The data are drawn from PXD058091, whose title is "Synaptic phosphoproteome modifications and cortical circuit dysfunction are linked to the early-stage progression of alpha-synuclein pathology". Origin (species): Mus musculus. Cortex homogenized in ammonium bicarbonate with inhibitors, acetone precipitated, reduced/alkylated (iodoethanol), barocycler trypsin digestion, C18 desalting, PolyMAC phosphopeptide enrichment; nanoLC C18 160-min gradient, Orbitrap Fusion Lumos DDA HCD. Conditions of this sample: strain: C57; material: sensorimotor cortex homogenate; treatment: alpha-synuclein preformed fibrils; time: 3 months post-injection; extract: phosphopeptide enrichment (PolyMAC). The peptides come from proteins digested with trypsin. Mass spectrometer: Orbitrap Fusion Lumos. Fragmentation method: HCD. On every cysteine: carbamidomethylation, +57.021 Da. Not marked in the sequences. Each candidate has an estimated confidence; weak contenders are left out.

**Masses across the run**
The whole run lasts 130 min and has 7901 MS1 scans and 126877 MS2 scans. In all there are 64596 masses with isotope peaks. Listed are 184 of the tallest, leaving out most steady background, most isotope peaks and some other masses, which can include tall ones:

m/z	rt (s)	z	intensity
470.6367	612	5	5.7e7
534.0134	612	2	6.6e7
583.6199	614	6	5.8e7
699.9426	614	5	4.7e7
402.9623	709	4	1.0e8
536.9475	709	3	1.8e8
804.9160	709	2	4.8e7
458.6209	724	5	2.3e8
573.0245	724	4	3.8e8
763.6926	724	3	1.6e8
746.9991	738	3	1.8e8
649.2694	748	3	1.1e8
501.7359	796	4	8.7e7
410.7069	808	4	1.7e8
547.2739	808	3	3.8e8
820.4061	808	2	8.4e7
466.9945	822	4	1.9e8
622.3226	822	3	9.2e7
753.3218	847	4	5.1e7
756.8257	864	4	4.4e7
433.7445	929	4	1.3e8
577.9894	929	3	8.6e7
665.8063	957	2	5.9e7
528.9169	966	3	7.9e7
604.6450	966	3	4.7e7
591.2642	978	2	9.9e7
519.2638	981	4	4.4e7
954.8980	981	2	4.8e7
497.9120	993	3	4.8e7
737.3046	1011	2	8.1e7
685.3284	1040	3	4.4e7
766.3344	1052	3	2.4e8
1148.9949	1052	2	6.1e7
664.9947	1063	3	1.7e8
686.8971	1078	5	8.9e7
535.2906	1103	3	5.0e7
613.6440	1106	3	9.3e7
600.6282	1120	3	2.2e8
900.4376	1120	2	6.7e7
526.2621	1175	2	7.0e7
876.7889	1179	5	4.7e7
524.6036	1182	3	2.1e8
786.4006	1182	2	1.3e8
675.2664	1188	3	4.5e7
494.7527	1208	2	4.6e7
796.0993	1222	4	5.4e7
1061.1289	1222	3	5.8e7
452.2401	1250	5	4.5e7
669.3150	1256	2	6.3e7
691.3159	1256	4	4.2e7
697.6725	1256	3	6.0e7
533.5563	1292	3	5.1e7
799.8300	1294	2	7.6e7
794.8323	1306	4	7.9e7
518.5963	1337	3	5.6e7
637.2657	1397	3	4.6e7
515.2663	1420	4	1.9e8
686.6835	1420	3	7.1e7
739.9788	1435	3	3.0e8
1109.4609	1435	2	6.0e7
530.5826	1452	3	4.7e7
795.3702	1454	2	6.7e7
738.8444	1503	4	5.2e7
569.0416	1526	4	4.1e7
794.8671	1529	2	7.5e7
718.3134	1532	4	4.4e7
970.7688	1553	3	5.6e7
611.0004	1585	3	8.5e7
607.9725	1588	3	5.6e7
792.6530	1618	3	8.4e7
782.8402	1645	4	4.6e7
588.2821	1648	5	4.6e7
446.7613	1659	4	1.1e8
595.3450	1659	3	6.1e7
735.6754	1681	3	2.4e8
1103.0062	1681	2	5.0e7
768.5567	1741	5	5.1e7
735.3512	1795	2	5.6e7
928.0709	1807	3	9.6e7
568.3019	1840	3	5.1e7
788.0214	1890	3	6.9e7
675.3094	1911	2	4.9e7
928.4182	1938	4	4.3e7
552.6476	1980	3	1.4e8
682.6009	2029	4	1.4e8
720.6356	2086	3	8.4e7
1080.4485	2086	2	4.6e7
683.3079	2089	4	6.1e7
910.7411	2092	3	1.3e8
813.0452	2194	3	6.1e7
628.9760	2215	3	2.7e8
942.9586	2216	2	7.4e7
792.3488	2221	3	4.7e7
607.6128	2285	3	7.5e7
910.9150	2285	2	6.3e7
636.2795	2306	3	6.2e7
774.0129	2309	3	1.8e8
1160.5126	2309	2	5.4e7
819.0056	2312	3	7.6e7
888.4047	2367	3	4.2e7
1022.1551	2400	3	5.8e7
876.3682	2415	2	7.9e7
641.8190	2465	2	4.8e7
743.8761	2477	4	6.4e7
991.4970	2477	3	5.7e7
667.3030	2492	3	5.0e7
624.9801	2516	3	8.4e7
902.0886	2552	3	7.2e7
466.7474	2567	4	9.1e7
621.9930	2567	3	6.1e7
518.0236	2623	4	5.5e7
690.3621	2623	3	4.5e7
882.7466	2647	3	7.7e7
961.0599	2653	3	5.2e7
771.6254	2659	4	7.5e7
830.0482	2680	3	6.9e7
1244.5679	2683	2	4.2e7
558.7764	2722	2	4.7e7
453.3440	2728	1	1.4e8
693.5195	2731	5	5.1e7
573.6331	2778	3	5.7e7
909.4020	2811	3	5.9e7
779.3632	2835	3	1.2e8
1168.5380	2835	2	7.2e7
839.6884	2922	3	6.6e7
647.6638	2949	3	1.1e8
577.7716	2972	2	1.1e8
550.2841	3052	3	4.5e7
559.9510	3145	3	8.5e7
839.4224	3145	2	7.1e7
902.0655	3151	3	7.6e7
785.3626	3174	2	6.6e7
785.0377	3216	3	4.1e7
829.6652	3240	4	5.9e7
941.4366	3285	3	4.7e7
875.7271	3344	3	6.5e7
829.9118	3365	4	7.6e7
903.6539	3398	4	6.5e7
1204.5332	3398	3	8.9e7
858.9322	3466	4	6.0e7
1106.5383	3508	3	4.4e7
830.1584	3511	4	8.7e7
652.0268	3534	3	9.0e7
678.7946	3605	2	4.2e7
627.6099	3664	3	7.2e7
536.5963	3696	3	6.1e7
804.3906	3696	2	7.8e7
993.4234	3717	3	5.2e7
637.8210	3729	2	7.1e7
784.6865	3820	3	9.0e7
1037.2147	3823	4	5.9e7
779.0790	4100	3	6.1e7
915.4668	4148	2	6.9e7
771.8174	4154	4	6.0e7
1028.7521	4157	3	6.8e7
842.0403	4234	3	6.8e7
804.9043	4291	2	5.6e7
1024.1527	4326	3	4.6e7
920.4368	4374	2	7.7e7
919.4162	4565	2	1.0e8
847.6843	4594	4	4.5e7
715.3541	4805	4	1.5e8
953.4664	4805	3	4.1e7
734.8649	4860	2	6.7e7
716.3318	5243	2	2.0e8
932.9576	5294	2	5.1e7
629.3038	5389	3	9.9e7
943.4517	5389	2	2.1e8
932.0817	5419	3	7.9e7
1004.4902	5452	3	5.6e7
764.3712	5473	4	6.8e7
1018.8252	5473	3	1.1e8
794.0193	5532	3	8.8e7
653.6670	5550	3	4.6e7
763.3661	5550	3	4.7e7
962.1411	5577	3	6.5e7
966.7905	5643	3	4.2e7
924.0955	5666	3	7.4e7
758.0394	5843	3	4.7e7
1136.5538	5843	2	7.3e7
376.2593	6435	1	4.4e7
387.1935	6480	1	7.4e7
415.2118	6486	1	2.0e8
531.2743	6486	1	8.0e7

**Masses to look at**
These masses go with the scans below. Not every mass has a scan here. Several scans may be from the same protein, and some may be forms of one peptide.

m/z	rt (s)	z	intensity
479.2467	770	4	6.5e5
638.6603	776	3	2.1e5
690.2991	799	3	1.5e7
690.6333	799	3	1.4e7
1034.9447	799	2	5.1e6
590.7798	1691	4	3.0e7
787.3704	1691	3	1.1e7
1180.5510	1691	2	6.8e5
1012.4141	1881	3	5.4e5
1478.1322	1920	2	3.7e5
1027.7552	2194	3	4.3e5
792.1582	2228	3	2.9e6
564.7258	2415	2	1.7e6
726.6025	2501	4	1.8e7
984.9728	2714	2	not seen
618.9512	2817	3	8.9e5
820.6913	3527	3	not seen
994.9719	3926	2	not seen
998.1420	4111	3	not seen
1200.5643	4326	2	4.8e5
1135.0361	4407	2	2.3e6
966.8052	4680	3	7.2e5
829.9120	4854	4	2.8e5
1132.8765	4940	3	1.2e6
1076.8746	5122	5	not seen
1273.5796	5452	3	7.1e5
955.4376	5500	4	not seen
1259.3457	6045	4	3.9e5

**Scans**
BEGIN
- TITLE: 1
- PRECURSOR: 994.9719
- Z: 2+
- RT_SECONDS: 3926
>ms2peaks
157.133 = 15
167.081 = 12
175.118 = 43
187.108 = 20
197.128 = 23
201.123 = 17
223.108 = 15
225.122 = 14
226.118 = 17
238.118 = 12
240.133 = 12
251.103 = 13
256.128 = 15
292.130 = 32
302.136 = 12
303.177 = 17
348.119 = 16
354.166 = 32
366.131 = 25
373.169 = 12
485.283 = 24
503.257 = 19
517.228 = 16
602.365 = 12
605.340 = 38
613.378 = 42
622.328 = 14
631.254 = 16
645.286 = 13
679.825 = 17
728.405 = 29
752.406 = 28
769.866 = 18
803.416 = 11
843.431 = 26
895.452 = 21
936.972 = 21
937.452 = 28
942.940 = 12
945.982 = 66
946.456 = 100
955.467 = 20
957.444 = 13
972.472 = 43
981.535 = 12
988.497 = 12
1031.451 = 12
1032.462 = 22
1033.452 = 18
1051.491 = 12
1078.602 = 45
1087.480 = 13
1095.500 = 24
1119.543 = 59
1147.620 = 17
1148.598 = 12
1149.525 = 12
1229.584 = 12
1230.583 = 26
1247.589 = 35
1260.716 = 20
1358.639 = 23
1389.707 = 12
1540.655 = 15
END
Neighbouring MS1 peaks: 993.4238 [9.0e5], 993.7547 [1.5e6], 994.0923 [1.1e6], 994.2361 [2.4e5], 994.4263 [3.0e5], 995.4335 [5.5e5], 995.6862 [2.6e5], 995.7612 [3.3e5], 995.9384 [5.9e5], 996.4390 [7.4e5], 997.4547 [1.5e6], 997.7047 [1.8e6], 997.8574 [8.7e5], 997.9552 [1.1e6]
Top candidate: TPSSEEIS(ph)PTKFPGLYR (confident, 99%)
Protein: RalA-binding protein 1 (Ralbp1, Q62172)
Peak assignments: 175.118 = y1 +R, 605.340 = y5, 752.406 = y6 +F, 981.535 = y8 +TK, 1078.602 = y9 +P, 373.169 = b4, 631.254 = b6 +EE, 1147.620 = y10-H3PO4, 1260.716 = y11-H3PO4, 803.416 = y14-H3PO4++, 895.452 = y16-H3PO4++, 945.982 = precursor-H3PO4++

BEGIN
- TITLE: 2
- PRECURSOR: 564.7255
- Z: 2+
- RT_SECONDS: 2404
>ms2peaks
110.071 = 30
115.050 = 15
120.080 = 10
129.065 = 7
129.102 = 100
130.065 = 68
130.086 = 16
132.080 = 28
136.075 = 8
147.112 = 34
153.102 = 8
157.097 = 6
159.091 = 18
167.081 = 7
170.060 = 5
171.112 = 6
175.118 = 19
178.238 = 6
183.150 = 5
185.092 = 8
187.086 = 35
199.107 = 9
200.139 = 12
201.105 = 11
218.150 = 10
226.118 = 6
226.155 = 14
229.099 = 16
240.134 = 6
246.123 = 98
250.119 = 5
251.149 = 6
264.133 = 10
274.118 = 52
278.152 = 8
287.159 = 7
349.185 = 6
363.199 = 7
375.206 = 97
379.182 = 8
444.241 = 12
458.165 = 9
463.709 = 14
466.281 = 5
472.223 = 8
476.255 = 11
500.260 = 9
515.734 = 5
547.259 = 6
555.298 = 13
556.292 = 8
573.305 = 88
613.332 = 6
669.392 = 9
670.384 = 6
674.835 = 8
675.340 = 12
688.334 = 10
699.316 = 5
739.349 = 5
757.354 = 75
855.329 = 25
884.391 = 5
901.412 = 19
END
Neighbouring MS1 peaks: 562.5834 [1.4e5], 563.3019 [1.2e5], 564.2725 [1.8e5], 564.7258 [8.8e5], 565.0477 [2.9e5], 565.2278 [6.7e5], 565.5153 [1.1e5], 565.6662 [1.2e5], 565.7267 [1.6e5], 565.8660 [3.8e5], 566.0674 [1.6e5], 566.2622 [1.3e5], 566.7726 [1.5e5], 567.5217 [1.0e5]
Top candidate: SWS(ph)DPTPMK (confident, 99%)
Protein: NMDA receptor synaptonuclear signaling and neuronal migration factor (Nsmf, Q99NF2)
Peak assignments: 147.112 = y1 +K, 278.152 = y2 +M, 375.206 = y3 +P, 476.255 = y4 +T, 573.305 = y5 +P, 287.159 = y5++, 688.334 = y6 +D, 855.329 = y7 +S(ph), 274.118 = b2 +SW, 129.102 = y1-H2O, 130.086 = y1-NH3, 555.298 = y5-H2O, 757.354 = y7-H3PO4, 379.182 = y7-H3PO4++, 472.223 = y8-H3PO4++, 458.165 = b4-H3PO4, 246.123 = a2, 515.734 = precursor-H3PO4++, 171.112 = int PT-CO, 199.107 = int PT, 201.105 = int PM-CO, 229.099 = int PM, 159.091 = imm W

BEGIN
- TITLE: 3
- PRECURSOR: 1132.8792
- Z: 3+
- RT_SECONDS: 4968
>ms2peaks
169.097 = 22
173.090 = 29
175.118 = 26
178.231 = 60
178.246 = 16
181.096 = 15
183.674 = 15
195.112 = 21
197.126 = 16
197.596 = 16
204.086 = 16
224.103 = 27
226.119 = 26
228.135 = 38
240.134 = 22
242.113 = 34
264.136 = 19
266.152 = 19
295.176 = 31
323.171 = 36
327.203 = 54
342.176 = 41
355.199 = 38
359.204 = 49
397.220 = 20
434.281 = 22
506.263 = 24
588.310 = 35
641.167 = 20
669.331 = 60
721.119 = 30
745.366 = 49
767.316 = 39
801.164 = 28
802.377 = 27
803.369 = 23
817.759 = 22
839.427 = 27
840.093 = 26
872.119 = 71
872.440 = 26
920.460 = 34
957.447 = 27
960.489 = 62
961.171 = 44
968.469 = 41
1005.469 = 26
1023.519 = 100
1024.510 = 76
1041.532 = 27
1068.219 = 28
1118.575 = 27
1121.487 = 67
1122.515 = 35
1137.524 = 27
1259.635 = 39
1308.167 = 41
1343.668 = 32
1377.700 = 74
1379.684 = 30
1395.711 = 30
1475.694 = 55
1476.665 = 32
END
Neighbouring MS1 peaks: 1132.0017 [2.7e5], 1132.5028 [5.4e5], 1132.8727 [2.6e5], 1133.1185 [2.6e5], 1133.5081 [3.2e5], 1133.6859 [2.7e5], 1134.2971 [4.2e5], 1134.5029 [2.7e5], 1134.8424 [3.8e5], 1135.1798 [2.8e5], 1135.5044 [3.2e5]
Top candidate: LNNLS(ph)PASHLASSSPPPGLPSGLPSGLPSGS(ph)PSR via the M+1 peak (tentative, 50%) or LNNLS(ph)PASHLASSSPPPGLPSGLPSGLPS(ph)GSPSR via the M+1 peak (doubtful, 10%) or LNNLSPAS(ph)HLASSSPPPGLPSGLPSGLPSGS(ph)PSR via the M+1 peak (doubtful, 10%) or LNNLSPASHLASSS(ph)PPPGLPSGLPSGLPSGS(ph)PSR via the M+1 peak (doubtful, 5%) or something else (doubtful, 25%)
The fragments leave the site open.
Protein: SRC kinase signaling inhibitor 1 (Srcin1, Q9QWI6), if the peptide is right
Peak assignments (best match): 175.118 = y1 +R, 359.204 = y3 +PS, 767.316 = y7, 1121.487 = y11, 1475.694 = y15, 920.460 = y19++, 228.135 = b2 +LN, 342.176 = b3 +N, 669.331 = y7-H3PO4, 839.427 = y9-H3PO4, 1023.519 = y11-H3PO4, 1377.700 = y15-H3PO4, 960.489 = b20-H3PO4++, 224.103 = int PSG-H2O, 242.113 = int PSG, 355.199 = int GLPS

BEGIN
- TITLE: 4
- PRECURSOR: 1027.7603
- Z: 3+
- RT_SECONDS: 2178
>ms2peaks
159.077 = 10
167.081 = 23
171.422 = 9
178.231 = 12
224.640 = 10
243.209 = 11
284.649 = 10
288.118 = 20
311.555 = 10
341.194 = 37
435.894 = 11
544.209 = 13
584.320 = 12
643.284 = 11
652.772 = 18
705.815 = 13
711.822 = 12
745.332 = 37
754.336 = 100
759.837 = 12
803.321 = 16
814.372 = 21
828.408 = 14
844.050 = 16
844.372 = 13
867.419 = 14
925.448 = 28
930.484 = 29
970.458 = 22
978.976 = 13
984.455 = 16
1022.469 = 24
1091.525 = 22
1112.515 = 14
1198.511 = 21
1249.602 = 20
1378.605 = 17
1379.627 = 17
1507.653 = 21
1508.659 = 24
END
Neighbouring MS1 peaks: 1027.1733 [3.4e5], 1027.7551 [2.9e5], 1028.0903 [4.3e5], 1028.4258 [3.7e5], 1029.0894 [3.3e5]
Top candidate: TGEPS(ph)PPHDVLHEPPDTVS(ph)DDDKDHGK (tentative, 55%) or TGEPS(ph)PPHDVLHEPPDT(ph)VSDDDKDHGK (doubtful, 35%)
The fragments leave the site open.
Protein: RalA-binding protein 1 (Ralbp1, Q62172)
Peak assignments (best match): 341.194 = y3 +HGK, 584.320 = y5 +KD, 814.372 = y7 +DD, 803.321 = y14++, 159.077 = b2 +TG, 288.118 = b3 +E, 1198.511 = y11-H3PO4, 705.815 = y13-H3PO4++, 1507.653 = y14-H3PO4, 754.336 = y14-H3PO4++, 1112.515 = b11-H3PO4, 1249.602 = b12-H3PO4, 1508.659 = y14-H3PO4 M+1

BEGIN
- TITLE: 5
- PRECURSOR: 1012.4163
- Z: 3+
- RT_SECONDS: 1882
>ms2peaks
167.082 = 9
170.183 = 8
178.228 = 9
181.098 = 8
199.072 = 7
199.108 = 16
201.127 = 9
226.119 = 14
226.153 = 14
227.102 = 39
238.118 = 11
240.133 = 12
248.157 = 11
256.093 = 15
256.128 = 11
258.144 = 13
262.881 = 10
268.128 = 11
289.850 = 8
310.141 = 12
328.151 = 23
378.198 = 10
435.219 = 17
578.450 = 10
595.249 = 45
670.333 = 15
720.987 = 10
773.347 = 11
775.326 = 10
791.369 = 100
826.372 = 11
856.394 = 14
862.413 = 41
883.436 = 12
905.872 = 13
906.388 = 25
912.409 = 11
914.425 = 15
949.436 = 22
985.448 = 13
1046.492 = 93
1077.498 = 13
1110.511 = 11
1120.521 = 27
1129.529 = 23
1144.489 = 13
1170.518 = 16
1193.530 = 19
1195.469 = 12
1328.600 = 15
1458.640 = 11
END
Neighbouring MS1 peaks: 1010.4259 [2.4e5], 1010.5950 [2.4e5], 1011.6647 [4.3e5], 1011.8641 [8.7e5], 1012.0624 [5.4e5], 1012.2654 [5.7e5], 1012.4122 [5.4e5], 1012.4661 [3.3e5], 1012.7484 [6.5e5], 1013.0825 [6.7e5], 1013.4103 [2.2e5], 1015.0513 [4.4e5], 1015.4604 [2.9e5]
Top candidate: GSEPET(ph)PSEKVEGSNGAAT(ph)PSAPVCGSGSK via the M+1 peak (tentative, 45%) or GS(ph)EPETPSEKVEGSNGAAT(ph)PSAPVCGSGSK via the M+1 peak (doubtful, 10%) or GSEPETPS(ph)EKVEGSNGAAT(ph)PSAPVCGSGSK via the M+1 peak (doubtful, 10%) or GSEPETPSEKVEGS(ph)NGAAT(ph)PSAPVCGSGSK via the M+1 peak (doubtful, 5%) or something else (doubtful, 30%)
The fragments leave the site open.
Protein: SRC kinase signaling inhibitor 1 (Srcin1, Q9QWI6), if the peptide is right
Peak assignments (best match): 378.198 = y4, 435.219 = y5 +G, 595.249 = y6 +C, 791.369 = y8 +PV, 862.413 = y9 +A, 949.436 = y10 +S, 1046.492 = y11 +P, 1129.529 = y12-H3PO4, 256.093 = b3-H2O, 199.108 = int EP-CO, 227.102 = int EP, 238.118 = int PSA-H2O, 240.133 = int EK-H2O, 256.128 = int PSA, 258.144 = int EK

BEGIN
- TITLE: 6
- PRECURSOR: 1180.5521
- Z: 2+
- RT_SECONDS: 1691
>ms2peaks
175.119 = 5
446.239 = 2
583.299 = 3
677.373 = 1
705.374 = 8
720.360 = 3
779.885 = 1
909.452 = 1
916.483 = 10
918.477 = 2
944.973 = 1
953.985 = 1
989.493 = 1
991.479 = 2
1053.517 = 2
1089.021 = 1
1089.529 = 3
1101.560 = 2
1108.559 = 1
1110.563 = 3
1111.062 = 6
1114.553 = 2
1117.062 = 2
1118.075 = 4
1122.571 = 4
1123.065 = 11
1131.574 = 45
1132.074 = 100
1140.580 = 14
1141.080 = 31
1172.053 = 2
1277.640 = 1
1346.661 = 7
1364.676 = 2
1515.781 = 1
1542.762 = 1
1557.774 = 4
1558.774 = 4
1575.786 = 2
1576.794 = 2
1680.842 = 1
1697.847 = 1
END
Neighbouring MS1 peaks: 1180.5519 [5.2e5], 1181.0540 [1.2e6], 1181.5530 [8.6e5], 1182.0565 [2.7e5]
Top candidate: LSYAGGRPPSYAGS(ph)PVHHAAER (fairly confident, 85%) or something else (doubtful, 15%)
Protein: SRC kinase signaling inhibitor 1 (Srcin1, Q9QWI6)
Peak assignments: 175.119 = y1 +R, 446.239 = y4 +AAE, 583.299 = y5 +H, 720.360 = y6 +H, 916.483 = y8 +PV, 705.374 = b7, 1277.640 = b13, 1557.774 = y15-H3PO4, 1346.661 = b14-H3PO4, 1131.574 = precursor-H3PO4++, 1172.053 = precursor-NH3++, 1132.074 = precursor-H3PO4++ M+1, 1558.774 = y15-H3PO4 M+1

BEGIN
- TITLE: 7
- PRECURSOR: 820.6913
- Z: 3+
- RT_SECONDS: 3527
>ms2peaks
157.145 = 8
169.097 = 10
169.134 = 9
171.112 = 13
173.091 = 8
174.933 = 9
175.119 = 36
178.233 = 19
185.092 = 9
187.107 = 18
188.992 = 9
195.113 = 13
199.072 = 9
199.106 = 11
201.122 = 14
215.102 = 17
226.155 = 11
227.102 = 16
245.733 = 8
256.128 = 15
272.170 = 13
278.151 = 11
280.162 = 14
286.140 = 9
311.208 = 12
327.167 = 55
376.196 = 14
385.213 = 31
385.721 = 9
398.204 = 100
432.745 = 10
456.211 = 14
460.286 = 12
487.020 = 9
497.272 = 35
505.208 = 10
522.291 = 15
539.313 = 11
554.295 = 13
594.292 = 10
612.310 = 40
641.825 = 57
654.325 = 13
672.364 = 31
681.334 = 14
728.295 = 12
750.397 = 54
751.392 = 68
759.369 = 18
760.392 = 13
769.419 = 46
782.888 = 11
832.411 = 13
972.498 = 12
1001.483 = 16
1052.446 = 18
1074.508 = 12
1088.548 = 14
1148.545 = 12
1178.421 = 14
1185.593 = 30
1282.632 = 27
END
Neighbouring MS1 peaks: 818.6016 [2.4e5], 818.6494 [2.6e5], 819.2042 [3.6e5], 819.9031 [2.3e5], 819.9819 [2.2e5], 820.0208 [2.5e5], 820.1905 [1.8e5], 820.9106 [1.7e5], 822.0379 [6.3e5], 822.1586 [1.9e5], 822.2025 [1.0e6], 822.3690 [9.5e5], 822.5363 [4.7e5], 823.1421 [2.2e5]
Top candidate: ARSTGS(ph)AST(ph)AGAPPSELFPGPGER (doubtful, 15%) or ARSTGS(ph)AS(ph)TAGAPPSELFPGPGER (doubtful, 10%) or ARS(ph)TGSAST(ph)AGAPPSELFPGPGER (doubtful, 10%) or ARS(ph)TGSAS(ph)TAGAPPSELFPGPGER (doubtful, 10%) or something else (tentative, 55%)
The fragments leave the site open.
Protein: SRC kinase signaling inhibitor 1 (Srcin1, Q9QWI6), if the peptide is right
Peak assignments (best match): 175.119 = y1 +R, 612.310 = y6, 759.369 = y7 +F, 1088.548 = y10 +SEL, 1185.593 = y11 +P, 1282.632 = y12 +P, 641.825 = y12++, 1178.421 = b12, 594.292 = y6-H2O, 782.888 = y16-H3PO4++, 505.208 = b11-H3PO4++

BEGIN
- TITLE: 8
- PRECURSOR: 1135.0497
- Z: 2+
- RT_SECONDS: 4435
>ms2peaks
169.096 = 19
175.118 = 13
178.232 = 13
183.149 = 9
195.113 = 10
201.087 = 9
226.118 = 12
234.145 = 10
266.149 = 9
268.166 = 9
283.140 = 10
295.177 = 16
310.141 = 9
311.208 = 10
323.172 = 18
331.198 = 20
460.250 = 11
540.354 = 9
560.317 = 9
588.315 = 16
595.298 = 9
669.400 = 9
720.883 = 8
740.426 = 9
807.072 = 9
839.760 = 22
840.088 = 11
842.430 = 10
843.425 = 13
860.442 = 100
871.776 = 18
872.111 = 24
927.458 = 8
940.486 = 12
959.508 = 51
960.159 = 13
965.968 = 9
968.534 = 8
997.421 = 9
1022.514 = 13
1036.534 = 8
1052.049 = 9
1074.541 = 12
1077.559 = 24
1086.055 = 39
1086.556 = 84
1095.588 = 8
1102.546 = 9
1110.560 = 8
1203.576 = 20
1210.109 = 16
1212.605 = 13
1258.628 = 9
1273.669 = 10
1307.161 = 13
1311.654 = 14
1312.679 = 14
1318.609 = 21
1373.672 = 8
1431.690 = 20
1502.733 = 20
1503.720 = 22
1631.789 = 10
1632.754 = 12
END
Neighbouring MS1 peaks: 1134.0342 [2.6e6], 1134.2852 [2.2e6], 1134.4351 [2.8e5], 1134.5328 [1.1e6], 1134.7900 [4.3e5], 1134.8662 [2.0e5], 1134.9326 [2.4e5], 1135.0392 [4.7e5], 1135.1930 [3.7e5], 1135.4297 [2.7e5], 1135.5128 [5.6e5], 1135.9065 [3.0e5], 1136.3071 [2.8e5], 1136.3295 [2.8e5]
Top candidate: KLS(ph)TKEALDEDVPPASFWR (leaning, 75%) or KLST(ph)KEALDEDVPPASFWR (doubtful, 20%)
The fragments leave the site open.
Protein: ATP-dependent translocase ABCB1 (Abcb1a, P21447)
Peak assignments (best match): 175.118 = y1 +R, 595.298 = y4 +SFW, 860.442 = y7 +PPA, 959.508 = y8 +V, 1074.541 = y9 +D, 1203.576 = y10 +E, 1318.609 = y11 +D, 1431.690 = y12 +L, 1502.733 = y13 +A, 1631.789 = y14 +E, 842.430 = y7-H2O, 843.425 = y7-NH3, 311.208 = b3-H3PO4, 540.354 = b5-H3PO4, 669.400 = b6-H3PO4, 740.426 = b7-H3PO4, 968.534 = b9-H3PO4, 1212.605 = b11-H3PO4, 1086.055 = precursor-H3PO4++, 266.149 = int PPA, 1086.556 = precursor-H3PO4++ M+1

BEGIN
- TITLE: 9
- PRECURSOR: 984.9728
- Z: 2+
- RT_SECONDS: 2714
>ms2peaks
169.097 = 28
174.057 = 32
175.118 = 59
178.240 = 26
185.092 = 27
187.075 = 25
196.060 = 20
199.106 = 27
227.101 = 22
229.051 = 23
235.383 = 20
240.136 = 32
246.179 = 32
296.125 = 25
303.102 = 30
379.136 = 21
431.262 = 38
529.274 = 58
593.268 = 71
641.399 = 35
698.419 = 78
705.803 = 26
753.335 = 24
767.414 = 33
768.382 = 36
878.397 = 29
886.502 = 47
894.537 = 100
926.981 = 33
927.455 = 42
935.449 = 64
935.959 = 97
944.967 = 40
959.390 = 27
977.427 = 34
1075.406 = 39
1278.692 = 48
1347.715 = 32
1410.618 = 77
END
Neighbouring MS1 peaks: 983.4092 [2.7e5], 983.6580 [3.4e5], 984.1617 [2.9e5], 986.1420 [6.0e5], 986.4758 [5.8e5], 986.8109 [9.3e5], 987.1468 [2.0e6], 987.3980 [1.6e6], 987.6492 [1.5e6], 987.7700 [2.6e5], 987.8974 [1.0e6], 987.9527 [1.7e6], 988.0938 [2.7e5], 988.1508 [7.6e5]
Top candidate: LTHGDS(ph)PSEAPVGPLGQVK (leaning, 65%) or LT(ph)HGDSPSEAPVGPLGQVK (doubtful, 25%)
The fragments leave the site open.
Protein: Extended synaptotagmin-1 (Esyt1, Q3U7R1)
Peak assignments (best match): 246.179 = y2 +VK, 431.262 = y4 +GQ, 641.399 = y6 +PL, 698.419 = y7 +G, 894.537 = y9 +PV, 1278.692 = y13, 1075.406 = b10, 1347.715 = y14-H3PO4, 593.268 = b6-H3PO4, 977.427 = b10-H3PO4

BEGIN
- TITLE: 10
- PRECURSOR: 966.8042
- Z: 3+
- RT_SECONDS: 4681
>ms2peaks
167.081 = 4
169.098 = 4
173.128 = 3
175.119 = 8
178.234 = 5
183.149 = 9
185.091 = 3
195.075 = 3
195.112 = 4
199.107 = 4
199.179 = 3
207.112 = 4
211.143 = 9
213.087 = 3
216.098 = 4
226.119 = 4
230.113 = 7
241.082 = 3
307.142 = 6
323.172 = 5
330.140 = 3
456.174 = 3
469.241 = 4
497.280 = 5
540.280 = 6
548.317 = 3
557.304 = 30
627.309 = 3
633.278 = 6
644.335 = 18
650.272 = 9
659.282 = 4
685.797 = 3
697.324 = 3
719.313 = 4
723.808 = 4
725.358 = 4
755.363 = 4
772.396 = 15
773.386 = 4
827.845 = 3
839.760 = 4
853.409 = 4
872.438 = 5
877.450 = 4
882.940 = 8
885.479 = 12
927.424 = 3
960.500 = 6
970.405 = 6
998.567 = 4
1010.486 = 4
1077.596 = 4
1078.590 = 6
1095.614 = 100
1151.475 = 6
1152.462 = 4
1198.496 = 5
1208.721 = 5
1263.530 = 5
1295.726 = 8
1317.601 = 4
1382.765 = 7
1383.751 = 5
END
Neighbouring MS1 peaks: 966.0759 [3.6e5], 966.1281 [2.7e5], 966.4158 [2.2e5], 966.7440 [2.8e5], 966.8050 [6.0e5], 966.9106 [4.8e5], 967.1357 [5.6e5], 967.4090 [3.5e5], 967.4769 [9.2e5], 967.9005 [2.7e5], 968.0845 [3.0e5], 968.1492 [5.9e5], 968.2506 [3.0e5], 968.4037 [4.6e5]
Top candidate: NSQPHS(ph)PTSSLTAGASSLPLLQSPPSTR (leaning, 70%) or NSQPHSPTS(ph)SLTAGASSLPLLQSPPSTR (doubtful, 5%) or something else (doubtful, 25%)
The fragments leave the site open.
Protein: Angiomotin (Amot, Q8VHG2), if the peptide is right
Peak assignments (best match): 175.119 = y1 +R, 557.304 = y5, 644.335 = y6 +S, 772.396 = y7 +Q, 885.479 = y8 +L, 998.567 = y9 +L, 1095.614 = y10 +P, 548.317 = y10++, 1208.721 = y11 +L, 1295.726 = y12 +S, 1382.765 = y13 +S, 330.140 = b3 +NSQ, 659.282 = b12++, 540.280 = y5-NH3, 627.309 = y6-NH3, 755.363 = y7-NH3, 1077.596 = y10-H2O, 1078.590 = y10-NH3, 633.278 = b6-H3PO4, 456.174 = b8-H2O++, 1198.496 = b11-H2O, 650.272 = b12-H2O++, 685.797 = b13-H2O++, 853.409 = b18-H3PO4++, 167.081 = int SP-H2O, 183.149 = int LP-CO, 185.091 = int SP, 195.112 = int PP, 199.107 = int PT, 211.143 = int LP, 216.098 = int SQ, 226.119 = int QP, 230.113 = int TAG

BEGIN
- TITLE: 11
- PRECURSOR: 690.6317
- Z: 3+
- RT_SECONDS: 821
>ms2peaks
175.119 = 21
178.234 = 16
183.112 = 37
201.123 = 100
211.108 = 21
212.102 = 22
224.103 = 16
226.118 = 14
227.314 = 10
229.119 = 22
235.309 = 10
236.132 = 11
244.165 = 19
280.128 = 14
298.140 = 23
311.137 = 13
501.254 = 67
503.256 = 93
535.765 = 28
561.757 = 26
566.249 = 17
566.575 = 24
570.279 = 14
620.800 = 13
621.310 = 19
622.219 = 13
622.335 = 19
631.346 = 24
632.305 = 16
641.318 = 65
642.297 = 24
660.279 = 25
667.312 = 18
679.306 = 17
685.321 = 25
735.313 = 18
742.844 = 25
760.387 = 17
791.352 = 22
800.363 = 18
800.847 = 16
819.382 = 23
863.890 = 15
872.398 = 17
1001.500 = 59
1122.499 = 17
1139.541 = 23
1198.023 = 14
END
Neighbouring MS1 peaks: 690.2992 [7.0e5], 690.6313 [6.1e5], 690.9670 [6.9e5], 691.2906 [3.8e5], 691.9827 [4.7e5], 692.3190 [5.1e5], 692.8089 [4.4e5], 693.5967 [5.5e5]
Top candidate: EVSGPNETSS(ph)PGSEKPSGSR via the M+1 peak (leaning, 80%) or something else (doubtful, 20%)
Protein: SRC kinase signaling inhibitor 1 (Srcin1, Q9QWI6), if the peptide is right
Peak assignments: 175.119 = y1 +R, 503.256 = y5, 631.346 = y6 +K, 760.387 = y7 +E, 1001.500 = y10 +PGS, 501.254 = y10++, 229.119 = b2 +EV, 535.765 = y11-H3PO4++, 211.108 = b2-H2O, 298.140 = b3-H2O, 566.249 = b6-H2O, 201.123 = a2, 212.102 = int PN

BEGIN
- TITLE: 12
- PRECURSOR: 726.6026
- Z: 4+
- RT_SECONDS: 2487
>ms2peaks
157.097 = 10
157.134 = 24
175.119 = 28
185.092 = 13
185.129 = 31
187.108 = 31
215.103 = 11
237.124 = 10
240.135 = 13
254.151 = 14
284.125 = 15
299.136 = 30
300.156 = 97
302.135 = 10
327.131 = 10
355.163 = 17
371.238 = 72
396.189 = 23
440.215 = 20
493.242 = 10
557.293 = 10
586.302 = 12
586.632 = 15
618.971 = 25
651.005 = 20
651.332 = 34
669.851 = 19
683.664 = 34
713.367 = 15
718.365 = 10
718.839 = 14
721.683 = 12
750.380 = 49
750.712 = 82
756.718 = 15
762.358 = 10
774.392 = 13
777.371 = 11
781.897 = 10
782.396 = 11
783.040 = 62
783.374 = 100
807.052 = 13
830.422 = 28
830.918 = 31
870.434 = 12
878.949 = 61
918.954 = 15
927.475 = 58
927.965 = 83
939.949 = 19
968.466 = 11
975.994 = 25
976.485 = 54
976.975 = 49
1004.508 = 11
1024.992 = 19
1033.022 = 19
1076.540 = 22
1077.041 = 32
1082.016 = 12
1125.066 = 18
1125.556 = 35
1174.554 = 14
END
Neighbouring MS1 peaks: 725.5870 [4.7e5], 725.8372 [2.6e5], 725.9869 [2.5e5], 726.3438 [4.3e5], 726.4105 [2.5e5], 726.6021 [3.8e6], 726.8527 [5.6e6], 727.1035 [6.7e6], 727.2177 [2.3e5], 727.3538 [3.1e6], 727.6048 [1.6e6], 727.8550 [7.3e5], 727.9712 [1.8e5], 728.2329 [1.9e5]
Top candidate: LADVSAPSGGPPPPHSPYSGPPSRGS(ph)PVR (tentative, 45%) or LADVSAPSGGPPPPHSPYS(ph)GPPSRGSPVR (tentative, 40%) or LADVSAPSGGPPPPHSPYSGPPS(ph)RGSPVR (doubtful, 10%)
The fragments leave the site open.
Protein: SRC kinase signaling inhibitor 1 (Srcin1, Q9QWI6)
Peak assignments (best match): 175.119 = y1 +R, 371.238 = y3 +PV, 718.839 = y13++, 762.358 = y14++ +S, 1024.992 = y19++, 683.664 = y19+++, 1082.016 = y21++ +GG, 721.683 = y21+++, 783.040 = y23+++ +PS, 185.129 = b2 +LA, 300.156 = b3 +D, 557.293 = b6 +VSA, 669.851 = y13-H3PO4++, 713.367 = y14-H3PO4++, 781.897 = y15-H3PO4++, 830.422 = y16-H3PO4++, 878.949 = y17-H3PO4++, 927.475 = y18-H3PO4++, 975.994 = y19-H3PO4++, 1004.508 = y20-H3PO4++, 1033.022 = y21-H3PO4++, 1076.540 = y22-H3PO4++, 1125.066 = y23-H3PO4++, 157.134 = a2, 968.466 = precursor+++, 157.097 = int PS-CO, 185.092 = int PS, 187.108 = int VS, 215.103 = int DV, 284.125 = int DVS-H2O, 299.136 = int PSGG, 302.135 = int DVS, 396.189 = int PSGGP, 493.242 = int PSGGPP, 782.396 = y15-H3PO4++ M+1, 783.374 = y23+++ M+1, 830.918 = y16-H3PO4++ M+1, 1077.041 = y22-H3PO4++ M+1

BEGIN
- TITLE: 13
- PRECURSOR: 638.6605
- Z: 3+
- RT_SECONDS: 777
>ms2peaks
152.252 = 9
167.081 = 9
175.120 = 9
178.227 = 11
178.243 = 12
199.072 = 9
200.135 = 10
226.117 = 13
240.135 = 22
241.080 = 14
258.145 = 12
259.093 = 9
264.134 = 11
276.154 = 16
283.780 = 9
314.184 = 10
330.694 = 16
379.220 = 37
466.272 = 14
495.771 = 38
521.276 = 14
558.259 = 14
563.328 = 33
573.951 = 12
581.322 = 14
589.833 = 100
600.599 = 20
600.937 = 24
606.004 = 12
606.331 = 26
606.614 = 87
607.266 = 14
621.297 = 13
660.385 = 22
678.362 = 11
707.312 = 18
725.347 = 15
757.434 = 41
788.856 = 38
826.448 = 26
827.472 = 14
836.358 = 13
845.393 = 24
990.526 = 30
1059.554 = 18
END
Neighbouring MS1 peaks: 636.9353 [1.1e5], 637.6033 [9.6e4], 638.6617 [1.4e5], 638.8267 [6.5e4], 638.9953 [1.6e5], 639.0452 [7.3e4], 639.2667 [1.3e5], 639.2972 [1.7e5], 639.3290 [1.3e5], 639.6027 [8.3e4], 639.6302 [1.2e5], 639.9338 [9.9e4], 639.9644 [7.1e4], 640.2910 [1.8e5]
Top candidate: YRTEKPSKS(ph)PPPPPPR (fairly confident, 90%)
Protein: SRC kinase signaling inhibitor 1 (Srcin1, Q9QWI6)
Peak assignments: 175.120 = y1 +R, 466.272 = y4 +PPP, 563.328 = y5 +P, 660.385 = y6 +P, 330.694 = y6++, 757.434 = y7 +P, 379.220 = y7++, 678.362 = b5, 990.526 = b8 +PSK, 495.771 = b8++, 826.448 = y8-H3PO4, 1059.554 = b9-H3PO4, 606.004 = precursor-H3PO4+++

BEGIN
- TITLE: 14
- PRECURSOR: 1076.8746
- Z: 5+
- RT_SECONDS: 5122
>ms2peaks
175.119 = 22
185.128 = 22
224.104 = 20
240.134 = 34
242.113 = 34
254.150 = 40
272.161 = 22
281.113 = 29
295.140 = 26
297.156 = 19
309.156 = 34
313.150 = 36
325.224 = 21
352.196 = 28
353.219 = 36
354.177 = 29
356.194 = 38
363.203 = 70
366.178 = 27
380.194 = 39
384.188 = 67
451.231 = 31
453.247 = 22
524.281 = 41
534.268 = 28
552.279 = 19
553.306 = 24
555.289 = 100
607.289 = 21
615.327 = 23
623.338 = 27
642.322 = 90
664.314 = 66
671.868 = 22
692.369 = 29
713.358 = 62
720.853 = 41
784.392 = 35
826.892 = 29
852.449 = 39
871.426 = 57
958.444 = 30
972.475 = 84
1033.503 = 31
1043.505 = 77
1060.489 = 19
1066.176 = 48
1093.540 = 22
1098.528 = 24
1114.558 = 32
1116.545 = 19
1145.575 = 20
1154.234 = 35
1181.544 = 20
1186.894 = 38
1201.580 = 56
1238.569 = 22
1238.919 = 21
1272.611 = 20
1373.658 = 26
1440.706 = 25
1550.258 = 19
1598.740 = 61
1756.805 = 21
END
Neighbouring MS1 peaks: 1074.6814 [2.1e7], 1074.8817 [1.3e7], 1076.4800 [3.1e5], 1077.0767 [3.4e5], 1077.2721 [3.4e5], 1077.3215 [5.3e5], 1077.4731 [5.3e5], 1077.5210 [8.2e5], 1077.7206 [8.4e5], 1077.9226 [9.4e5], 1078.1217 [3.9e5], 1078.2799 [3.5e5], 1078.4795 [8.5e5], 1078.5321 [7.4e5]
Top candidate: no confident match

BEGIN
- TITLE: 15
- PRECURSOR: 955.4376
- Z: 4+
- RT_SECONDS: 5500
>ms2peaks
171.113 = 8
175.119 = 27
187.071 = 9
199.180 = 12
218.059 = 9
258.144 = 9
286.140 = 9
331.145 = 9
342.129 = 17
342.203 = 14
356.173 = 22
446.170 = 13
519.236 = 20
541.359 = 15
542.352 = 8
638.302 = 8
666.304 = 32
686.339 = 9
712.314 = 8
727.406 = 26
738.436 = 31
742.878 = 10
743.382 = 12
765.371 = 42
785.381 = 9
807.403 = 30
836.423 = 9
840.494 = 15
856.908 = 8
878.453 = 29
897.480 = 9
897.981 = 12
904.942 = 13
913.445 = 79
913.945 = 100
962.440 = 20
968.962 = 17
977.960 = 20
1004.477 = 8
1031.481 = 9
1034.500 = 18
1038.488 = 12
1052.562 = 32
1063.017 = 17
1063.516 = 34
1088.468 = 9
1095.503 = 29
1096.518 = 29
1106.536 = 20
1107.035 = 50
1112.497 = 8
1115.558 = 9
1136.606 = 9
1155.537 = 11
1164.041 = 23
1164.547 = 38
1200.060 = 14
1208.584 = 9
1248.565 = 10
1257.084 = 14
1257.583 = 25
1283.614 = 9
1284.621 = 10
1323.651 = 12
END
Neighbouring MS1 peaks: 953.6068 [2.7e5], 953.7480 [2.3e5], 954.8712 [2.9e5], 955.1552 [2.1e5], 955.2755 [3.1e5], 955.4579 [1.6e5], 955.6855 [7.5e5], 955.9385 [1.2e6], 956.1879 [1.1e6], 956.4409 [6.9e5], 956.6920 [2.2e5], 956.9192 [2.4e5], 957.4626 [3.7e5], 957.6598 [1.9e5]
Top candidate: FAHYFVLCGIDADSGLEPDELAGENFDQS(ph)PLRR (confident, 99%)
Protein: DENN domain-containing protein 5B (Dennd5b, A2RSQ0)
Peak assignments: 175.119 = y1 +R, 541.359 = y4 +PLR, 836.423 = y6 +QS(ph), 962.440 = y16++, 1155.537 = y20++, 1248.565 = y22++ +AD, 356.173 = b3 +FAH, 519.236 = b4 +Y, 666.304 = b5 +F, 765.371 = b6 +V, 878.453 = b7 +L, 1038.488 = b8 +C, 1095.503 = b9 +G, 1208.584 = b10 +I, 738.436 = y6-H3PO4, 686.339 = y12-H3PO4++, 742.878 = y13-H3PO4++, 807.403 = y14-H3PO4++, 913.445 = y16-H3PO4++, 977.960 = y17-H3PO4++, 1034.500 = y18-H3PO4++, 1063.017 = y19-H3PO4++, 1106.536 = y20-H3PO4++, 1164.041 = y21-H3PO4++, 1257.084 = y23-H3PO4++, 171.113 = int GI, 187.071 = int DA, 218.059 = int CG, 258.144 = int SGL, 286.140 = int GID, 331.145 = int LCG, 342.129 = int EPD, 446.170 = int CGID, 743.382 = y13-H3PO4++ M+1, 913.945 = y16-H3PO4++ M+1, 1063.516 = y19-H3PO4++ M+1, 1107.035 = y20-H3PO4++ M+1, 1164.547 = y21-H3PO4++ M+1, 1257.583 = y23-H3PO4++ M+1

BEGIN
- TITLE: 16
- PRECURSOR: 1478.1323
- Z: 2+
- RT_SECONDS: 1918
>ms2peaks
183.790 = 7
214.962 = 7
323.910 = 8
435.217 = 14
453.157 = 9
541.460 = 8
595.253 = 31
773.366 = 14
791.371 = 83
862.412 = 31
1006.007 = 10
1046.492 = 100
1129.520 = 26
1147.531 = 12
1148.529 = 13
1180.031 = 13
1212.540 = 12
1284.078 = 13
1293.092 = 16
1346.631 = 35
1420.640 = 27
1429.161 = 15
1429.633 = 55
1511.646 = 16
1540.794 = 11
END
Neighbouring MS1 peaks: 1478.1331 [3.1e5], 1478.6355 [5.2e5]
Top candidate: GS(ph)EPETPSEKVEGSN(deam)GAATPSAPVCGSGSK (fairly confident, 90%)
Protein: SRC kinase signaling inhibitor 1 (Srcin1, Q9QWI6)
Peak assignments: 435.217 = y5, 595.253 = y6 +C, 791.371 = y8 +PV, 862.412 = y9 +A, 1046.492 = y11 +PS, 1147.531 = y12 +T, 1346.631 = y15 +GAA, 773.366 = y8-H2O, 1129.520 = y12-H2O, 1180.031 = y25-NH3++, 1293.092 = y27-NH3++, 1511.646 = b15-H3PO4, 1284.078 = b27-H3PO4++, 1429.161 = precursor-H3PO4++, 1148.529 = y12 M+1

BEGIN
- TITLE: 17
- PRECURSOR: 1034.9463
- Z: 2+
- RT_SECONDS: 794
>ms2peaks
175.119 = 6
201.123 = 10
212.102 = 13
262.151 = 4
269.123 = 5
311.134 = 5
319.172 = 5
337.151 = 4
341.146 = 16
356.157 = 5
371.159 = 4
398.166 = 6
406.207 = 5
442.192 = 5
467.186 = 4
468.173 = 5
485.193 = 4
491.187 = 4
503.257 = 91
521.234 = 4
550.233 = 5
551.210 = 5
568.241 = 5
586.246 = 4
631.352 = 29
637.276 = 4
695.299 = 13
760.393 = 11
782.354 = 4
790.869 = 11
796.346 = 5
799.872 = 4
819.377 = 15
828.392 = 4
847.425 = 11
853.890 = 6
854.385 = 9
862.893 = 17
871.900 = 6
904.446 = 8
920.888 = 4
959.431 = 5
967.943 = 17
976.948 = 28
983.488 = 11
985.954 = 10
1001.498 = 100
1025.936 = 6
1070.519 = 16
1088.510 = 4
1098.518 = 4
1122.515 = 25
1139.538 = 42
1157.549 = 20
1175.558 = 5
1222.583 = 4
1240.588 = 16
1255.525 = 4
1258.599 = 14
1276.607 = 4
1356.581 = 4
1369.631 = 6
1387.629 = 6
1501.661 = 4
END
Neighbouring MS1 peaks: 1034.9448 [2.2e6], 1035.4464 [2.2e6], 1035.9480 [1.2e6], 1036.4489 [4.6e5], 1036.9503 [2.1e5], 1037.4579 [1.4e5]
Top candidate: EVSGPNETSS(ph)PGSEKPSGSR (confident, 98%)
Protein: SRC kinase signaling inhibitor 1 (Srcin1, Q9QWI6)
Peak assignments: 175.119 = y1 +R, 262.151 = y2 +S, 319.172 = y3 +G, 406.207 = y4 +S, 503.257 = y5 +P, 631.352 = y6 +K, 760.393 = y7 +E, 847.425 = y8 +S, 904.446 = y9 +G, 1001.498 = y10 +P, 1255.525 = y12 +SS(ph), 1356.581 = y13 +T, 920.888 = y18++, 983.488 = y10-H2O, 1070.519 = y11-H3PO4, 1157.549 = y12-H3PO4, 1258.599 = y13-H3PO4, 799.872 = y16-H3PO4++, 871.900 = y18-H3PO4++, 695.299 = b7-H2O, 796.346 = b8-H2O, 201.123 = a2, 985.954 = precursor-H3PO4++, 1025.936 = precursor-H2O++, 212.102 = int PN, 269.123 = int GPN, 341.146 = int PNE, 356.157 = int SGPN, 371.159 = int PGSE, 398.166 = int GPNE, 442.192 = int PNET

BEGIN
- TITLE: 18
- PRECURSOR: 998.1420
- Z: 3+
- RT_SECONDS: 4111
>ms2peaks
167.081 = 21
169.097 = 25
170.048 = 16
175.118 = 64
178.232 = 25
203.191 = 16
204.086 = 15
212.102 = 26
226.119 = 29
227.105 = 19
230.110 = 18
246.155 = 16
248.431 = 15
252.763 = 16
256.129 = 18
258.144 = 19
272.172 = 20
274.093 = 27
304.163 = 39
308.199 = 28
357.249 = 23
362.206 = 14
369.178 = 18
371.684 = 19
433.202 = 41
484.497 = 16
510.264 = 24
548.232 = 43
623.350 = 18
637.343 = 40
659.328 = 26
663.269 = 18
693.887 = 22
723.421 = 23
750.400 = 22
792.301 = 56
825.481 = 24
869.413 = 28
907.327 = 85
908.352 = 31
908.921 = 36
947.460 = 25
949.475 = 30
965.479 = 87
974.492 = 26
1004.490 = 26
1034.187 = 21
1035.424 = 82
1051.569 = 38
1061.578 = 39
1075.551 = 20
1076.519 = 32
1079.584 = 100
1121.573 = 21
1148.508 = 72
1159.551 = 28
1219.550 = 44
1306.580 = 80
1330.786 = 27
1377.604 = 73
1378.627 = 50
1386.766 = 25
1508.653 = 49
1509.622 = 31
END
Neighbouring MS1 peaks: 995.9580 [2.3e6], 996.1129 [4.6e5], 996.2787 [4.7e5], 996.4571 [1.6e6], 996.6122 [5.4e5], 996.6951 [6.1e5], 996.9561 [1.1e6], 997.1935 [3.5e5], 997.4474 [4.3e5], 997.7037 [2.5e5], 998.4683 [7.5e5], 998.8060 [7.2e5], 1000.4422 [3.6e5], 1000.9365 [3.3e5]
Top candidate: AVS(ph)EVVRPASTPPIMASAIKDEDDEER (fairly confident, 85%) or AVSEVVRPAS(ph)TPPIMASAIKDEDDEER (doubtful, 10%)
The fragments leave the site open.
Protein: SRC kinase signaling inhibitor 1 (Srcin1, Q9QWI6)
Peak assignments (best match): 175.118 = y1 +R, 304.163 = y2 +E, 433.202 = y3 +E, 548.232 = y4 +D, 663.269 = y5 +D, 792.301 = y6 +E, 907.327 = y7 +D, 1035.424 = y8 +K, 1148.508 = y9 +I, 1219.550 = y10 +A, 1306.580 = y11 +S, 1377.604 = y12 +A, 1508.653 = y13 +M, 1076.519 = b10, 369.178 = b4-H3PO4, 723.421 = b7-H3PO4, 362.206 = b7-H3PO4++, 1079.584 = b11-H3PO4, 1159.551 = b11-H2O, 637.343 = b13-H3PO4++, 1386.766 = b14-H3PO4, 693.887 = b14-H3PO4++, 965.479 = precursor-H3PO4+++, 169.097 = int PA, 256.129 = int PAS, 308.199 = int PPI

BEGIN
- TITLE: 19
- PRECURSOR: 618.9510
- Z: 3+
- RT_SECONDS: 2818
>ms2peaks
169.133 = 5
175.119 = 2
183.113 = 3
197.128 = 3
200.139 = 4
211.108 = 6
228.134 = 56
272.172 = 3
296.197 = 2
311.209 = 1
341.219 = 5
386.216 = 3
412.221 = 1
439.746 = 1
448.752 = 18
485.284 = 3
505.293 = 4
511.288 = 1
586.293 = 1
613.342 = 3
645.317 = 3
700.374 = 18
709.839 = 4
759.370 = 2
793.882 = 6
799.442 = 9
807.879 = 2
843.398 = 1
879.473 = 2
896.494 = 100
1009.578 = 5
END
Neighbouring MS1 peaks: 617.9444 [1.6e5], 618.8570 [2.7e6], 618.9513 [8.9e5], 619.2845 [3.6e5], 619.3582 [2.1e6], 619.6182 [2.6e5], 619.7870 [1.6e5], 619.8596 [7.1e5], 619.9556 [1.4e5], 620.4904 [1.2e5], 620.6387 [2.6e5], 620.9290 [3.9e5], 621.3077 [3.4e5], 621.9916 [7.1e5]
Top candidate: AVS(ph)VEAAERDWEEKR (fairly confident, 90%)
Protein: SRC kinase signaling inhibitor 1 (Srcin1, Q9QWI6)
Peak assignments: 175.119 = y1 +R, 645.317 = y10++, 709.839 = y11++ +E, 759.370 = y12++ +V, 793.882 = y13-H3PO4++, 586.293 = precursor-H3PO4+++
Likely interfering peptide: LNIPVSQVNPR, charge 2, m/z 618.86; its peaks: 228.134 = b2, 272.172 = y2, 341.219 = b3, 386.216 = y3, 485.284 = y4, 613.342 = y5, 700.374 = y6, 799.442 = y7, 896.494 = y8, 1009.578 = y9

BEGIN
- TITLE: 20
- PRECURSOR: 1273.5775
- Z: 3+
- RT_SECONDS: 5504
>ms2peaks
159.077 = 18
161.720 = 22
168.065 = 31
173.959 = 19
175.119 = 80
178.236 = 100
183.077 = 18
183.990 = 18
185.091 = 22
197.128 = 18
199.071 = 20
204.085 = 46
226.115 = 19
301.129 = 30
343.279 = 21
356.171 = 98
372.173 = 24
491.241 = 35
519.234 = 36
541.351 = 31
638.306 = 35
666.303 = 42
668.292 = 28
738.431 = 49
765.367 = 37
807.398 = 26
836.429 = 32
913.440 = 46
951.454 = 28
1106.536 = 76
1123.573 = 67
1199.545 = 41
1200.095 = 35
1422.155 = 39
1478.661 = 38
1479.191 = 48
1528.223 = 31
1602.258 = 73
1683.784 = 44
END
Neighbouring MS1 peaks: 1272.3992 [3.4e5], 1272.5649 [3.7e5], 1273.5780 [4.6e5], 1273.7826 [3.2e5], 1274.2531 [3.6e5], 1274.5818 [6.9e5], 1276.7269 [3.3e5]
The same neutral mass as scan 15, at another charge and at about the same time. Recurring here: that scan's b3, b4, b5, b6, y1 and y4.
Top candidate: FAHYFVLCGIDADSGLEPDELAGENFDQS(ph)PLRR (fairly confident, 90%)
Protein: DENN domain-containing protein 5B (Dennd5b, A2RSQ0)
Peak assignments: 175.119 = y1 +R, 541.351 = y4 +PLR, 951.454 = y7 +DQS(ph), 356.171 = b3 +FAH, 519.234 = b4 +Y, 666.303 = b5 +F, 765.367 = b6 +V, 738.431 = y6-H3PO4, 807.398 = y14-H3PO4++, 913.440 = y16-H3PO4++, 1106.536 = y20-H3PO4++, 1199.545 = y22-H3PO4++, 1422.155 = y26-H3PO4++, 1528.223 = y28-H3PO4++, 491.241 = a4, 638.306 = a5, 301.129 = int HY

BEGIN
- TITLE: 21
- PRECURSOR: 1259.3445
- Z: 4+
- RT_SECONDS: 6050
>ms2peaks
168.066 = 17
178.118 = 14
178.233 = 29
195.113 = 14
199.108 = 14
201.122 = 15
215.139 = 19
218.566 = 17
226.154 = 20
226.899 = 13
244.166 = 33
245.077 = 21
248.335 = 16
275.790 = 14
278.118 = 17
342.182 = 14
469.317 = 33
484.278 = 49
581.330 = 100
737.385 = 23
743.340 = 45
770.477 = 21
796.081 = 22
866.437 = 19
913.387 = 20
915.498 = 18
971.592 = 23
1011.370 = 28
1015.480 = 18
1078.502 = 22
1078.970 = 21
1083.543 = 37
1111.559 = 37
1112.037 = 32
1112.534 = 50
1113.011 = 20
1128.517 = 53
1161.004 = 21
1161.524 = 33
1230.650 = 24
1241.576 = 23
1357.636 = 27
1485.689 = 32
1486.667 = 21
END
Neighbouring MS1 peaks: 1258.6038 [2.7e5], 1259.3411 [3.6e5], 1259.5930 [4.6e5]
Top candidate: no reliable match

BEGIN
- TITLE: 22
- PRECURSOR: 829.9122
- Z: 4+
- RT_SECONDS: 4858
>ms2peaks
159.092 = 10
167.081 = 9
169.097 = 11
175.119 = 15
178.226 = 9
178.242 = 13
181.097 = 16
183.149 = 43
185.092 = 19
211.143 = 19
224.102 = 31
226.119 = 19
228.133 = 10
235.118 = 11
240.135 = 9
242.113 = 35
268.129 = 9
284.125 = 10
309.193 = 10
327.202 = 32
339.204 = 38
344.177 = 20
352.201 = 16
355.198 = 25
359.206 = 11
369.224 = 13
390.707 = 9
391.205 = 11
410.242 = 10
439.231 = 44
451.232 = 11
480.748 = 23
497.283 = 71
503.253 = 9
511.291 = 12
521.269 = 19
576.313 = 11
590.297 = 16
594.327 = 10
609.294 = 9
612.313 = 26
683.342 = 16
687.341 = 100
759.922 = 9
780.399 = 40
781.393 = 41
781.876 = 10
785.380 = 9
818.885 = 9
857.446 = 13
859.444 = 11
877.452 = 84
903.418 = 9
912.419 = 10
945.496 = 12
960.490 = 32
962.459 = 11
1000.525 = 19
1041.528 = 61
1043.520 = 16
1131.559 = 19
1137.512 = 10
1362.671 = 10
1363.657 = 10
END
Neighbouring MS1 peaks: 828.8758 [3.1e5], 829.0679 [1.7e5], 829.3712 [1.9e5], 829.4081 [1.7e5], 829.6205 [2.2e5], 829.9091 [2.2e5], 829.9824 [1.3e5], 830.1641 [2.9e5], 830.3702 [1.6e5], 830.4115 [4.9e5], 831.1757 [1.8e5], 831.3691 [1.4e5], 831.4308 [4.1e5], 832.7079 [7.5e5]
Top candidate: LNN(deam)LS(ph)PASHLASSSPPPGLPSGLPSGLPSGSPSR (leaning, 65%) or LN(deam)NLS(ph)PASHLASSSPPPGLPSGLPSGLPSGSPSR (doubtful, 10%) or LNNLS(ph)PASHLASSSPPPGLPSGLPSGLPSGSPSR via the M+1 peak (doubtful, 5%) or something else (doubtful, 20%)
Either deamidation, or the instrument picked a heavier isotope.
Protein: SRC kinase signaling inhibitor 1 (Srcin1, Q9QWI6)
Peak assignments (best match): 175.119 = y1 +R, 359.206 = y3 +PS, 503.253 = y5 +GS, 590.297 = y6 +S, 687.341 = y7 +P, 344.177 = y7++, 857.446 = y9 +GL, 1041.528 = y11 +PS, 521.269 = y11++, 228.133 = b2 +LN, 780.399 = b8-H3PO4, 1362.671 = b14-H3PO4, 818.885 = b16-H2O++, 224.102 = int PSG-H2O, 242.113 = int PSG, 355.198 = int GLPS

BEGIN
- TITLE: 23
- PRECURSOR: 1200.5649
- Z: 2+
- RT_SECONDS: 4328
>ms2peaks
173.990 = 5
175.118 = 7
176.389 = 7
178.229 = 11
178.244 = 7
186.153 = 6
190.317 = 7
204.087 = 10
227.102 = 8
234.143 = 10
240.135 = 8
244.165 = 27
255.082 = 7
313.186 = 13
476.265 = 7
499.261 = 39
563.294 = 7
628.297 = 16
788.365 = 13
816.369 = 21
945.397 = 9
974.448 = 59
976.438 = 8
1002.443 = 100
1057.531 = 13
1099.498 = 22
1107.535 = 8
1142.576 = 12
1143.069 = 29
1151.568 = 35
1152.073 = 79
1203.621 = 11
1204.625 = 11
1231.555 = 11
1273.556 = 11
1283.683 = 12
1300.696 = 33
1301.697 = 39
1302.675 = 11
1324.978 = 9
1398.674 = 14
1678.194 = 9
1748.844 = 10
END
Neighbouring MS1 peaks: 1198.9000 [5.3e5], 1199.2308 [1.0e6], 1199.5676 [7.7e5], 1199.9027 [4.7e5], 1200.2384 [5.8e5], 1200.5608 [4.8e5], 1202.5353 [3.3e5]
Top candidate: RQVDEGMWPPPNNLLNQS(ph)PK (fairly confident, 90%)
Protein: SRC kinase signaling inhibitor 1 (Srcin1, Q9QWI6)
Peak assignments: 244.165 = y2 +PK, 1398.674 = y12, 499.261 = b4, 628.297 = b5 +E, 816.369 = b7 +GM, 1002.443 = b8 +W, 1099.498 = b9 +P, 313.186 = y3-H3PO4, 1300.696 = y12-H3PO4, 788.365 = a7, 974.448 = a8, 1151.568 = precursor-H3PO4++, 1152.073 = precursor-H3PO4++ M+1, 1301.697 = y12-H3PO4 M+1

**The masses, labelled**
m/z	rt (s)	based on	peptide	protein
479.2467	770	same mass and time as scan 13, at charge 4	YRTEKPSKS(ph)PPPPPPR	Srcin1
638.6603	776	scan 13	YRTEKPSKS(ph)PPPPPPR	Srcin1
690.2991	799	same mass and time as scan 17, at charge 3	EVSGPNETSS(ph)PGSEKPSGSR	Srcin1
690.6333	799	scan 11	EVSGPNETSS(ph)PGSEKPSGSR via the M+1 peak (uncertain)	Srcin1, if the peptide is right
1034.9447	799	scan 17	EVSGPNETSS(ph)PGSEKPSGSR	Srcin1
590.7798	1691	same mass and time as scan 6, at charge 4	LSYAGGRPPSYAGS(ph)PVHHAAER	Srcin1
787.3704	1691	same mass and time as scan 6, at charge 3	LSYAGGRPPSYAGS(ph)PVHHAAER	Srcin1
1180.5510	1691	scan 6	LSYAGGRPPSYAGS(ph)PVHHAAER	Srcin1
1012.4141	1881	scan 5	GSEPET(ph)PSEKVEGSNGAAT(ph)PSAPVCGSGSK via the M+1 peak (only a guess)	Srcin1, if the peptide is right
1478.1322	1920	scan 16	GS(ph)EPETPSEKVEGSN(deam)GAATPSAPVCGSGSK	Srcin1
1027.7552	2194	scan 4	TGEPS(ph)PPHDVLHEPPDTVS(ph)DDDKDHGK (site uncertain)	Ralbp1
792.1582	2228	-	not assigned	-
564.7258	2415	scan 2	SWS(ph)DPTPMK	Nsmf
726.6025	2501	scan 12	LADVSAPSGGPPPPHSPYSGPPSRGS(ph)PVR (site uncertain)	Srcin1
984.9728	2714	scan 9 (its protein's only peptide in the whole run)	LTHGDS(ph)PSEAPVGPLGQVK (site uncertain)	Esyt1 (rests on one peptide)
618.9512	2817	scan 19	AVS(ph)VEAAERDWEEKR	Srcin1
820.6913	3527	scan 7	ARSTGS(ph)AST(ph)AGAPPSELFPGPGER (only a guess)	Srcin1, if the peptide is right
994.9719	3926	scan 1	TPSSEEIS(ph)PTKFPGLYR	Ralbp1
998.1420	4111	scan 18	AVS(ph)EVVRPASTPPIMASAIKDEDDEER (site uncertain)	Srcin1
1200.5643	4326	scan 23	RQVDEGMWPPPNNLLNQS(ph)PK	Srcin1
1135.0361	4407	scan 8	KLS(ph)TKEALDEDVPPASFWR (site uncertain)	Abcb1a
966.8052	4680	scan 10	NSQPHS(ph)PTSSLTAGASSLPLLQSPPSTR (uncertain)	Amot, if the peptide is right
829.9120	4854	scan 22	LNN(deam)LS(ph)PASHLASSSPPPGLPSGLPSGLPSGSPSR (uncertain)	Srcin1
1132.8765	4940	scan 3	LNNLS(ph)PASHLASSSPPPGLPSGLPSGLPSGS(ph)PSR via the M+1 peak (uncertain)	Srcin1, if the peptide is right
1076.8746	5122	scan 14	not assigned	-
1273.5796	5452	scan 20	FAHYFVLCGIDADSGLEPDELAGENFDQS(ph)PLRR	Dennd5b
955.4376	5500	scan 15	FAHYFVLCGIDADSGLEPDELAGENFDQS(ph)PLRR	Dennd5b
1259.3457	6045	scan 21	not assigned	-

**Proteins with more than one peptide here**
- Scans 1 and 4: 2 peptides of RalA-binding protein 1 (Ralbp1, Q62172). These scans cover residues 27-70 of its 648 residues.
- Scans 6, 12, 13, 16, 17, 18, 19, 22 and 23: 9 peptides of SRC kinase signaling inhibitor 1 (Srcin1, Q9QWI6). These scans cover residues 362-395, 398-419, 544-572, 657-686, 894-913, 972-986, 1062-1077, 1125-1151 and 1213-1232 of its 1250 residues. Scans 3, 5, 7 and 11 may belong here too.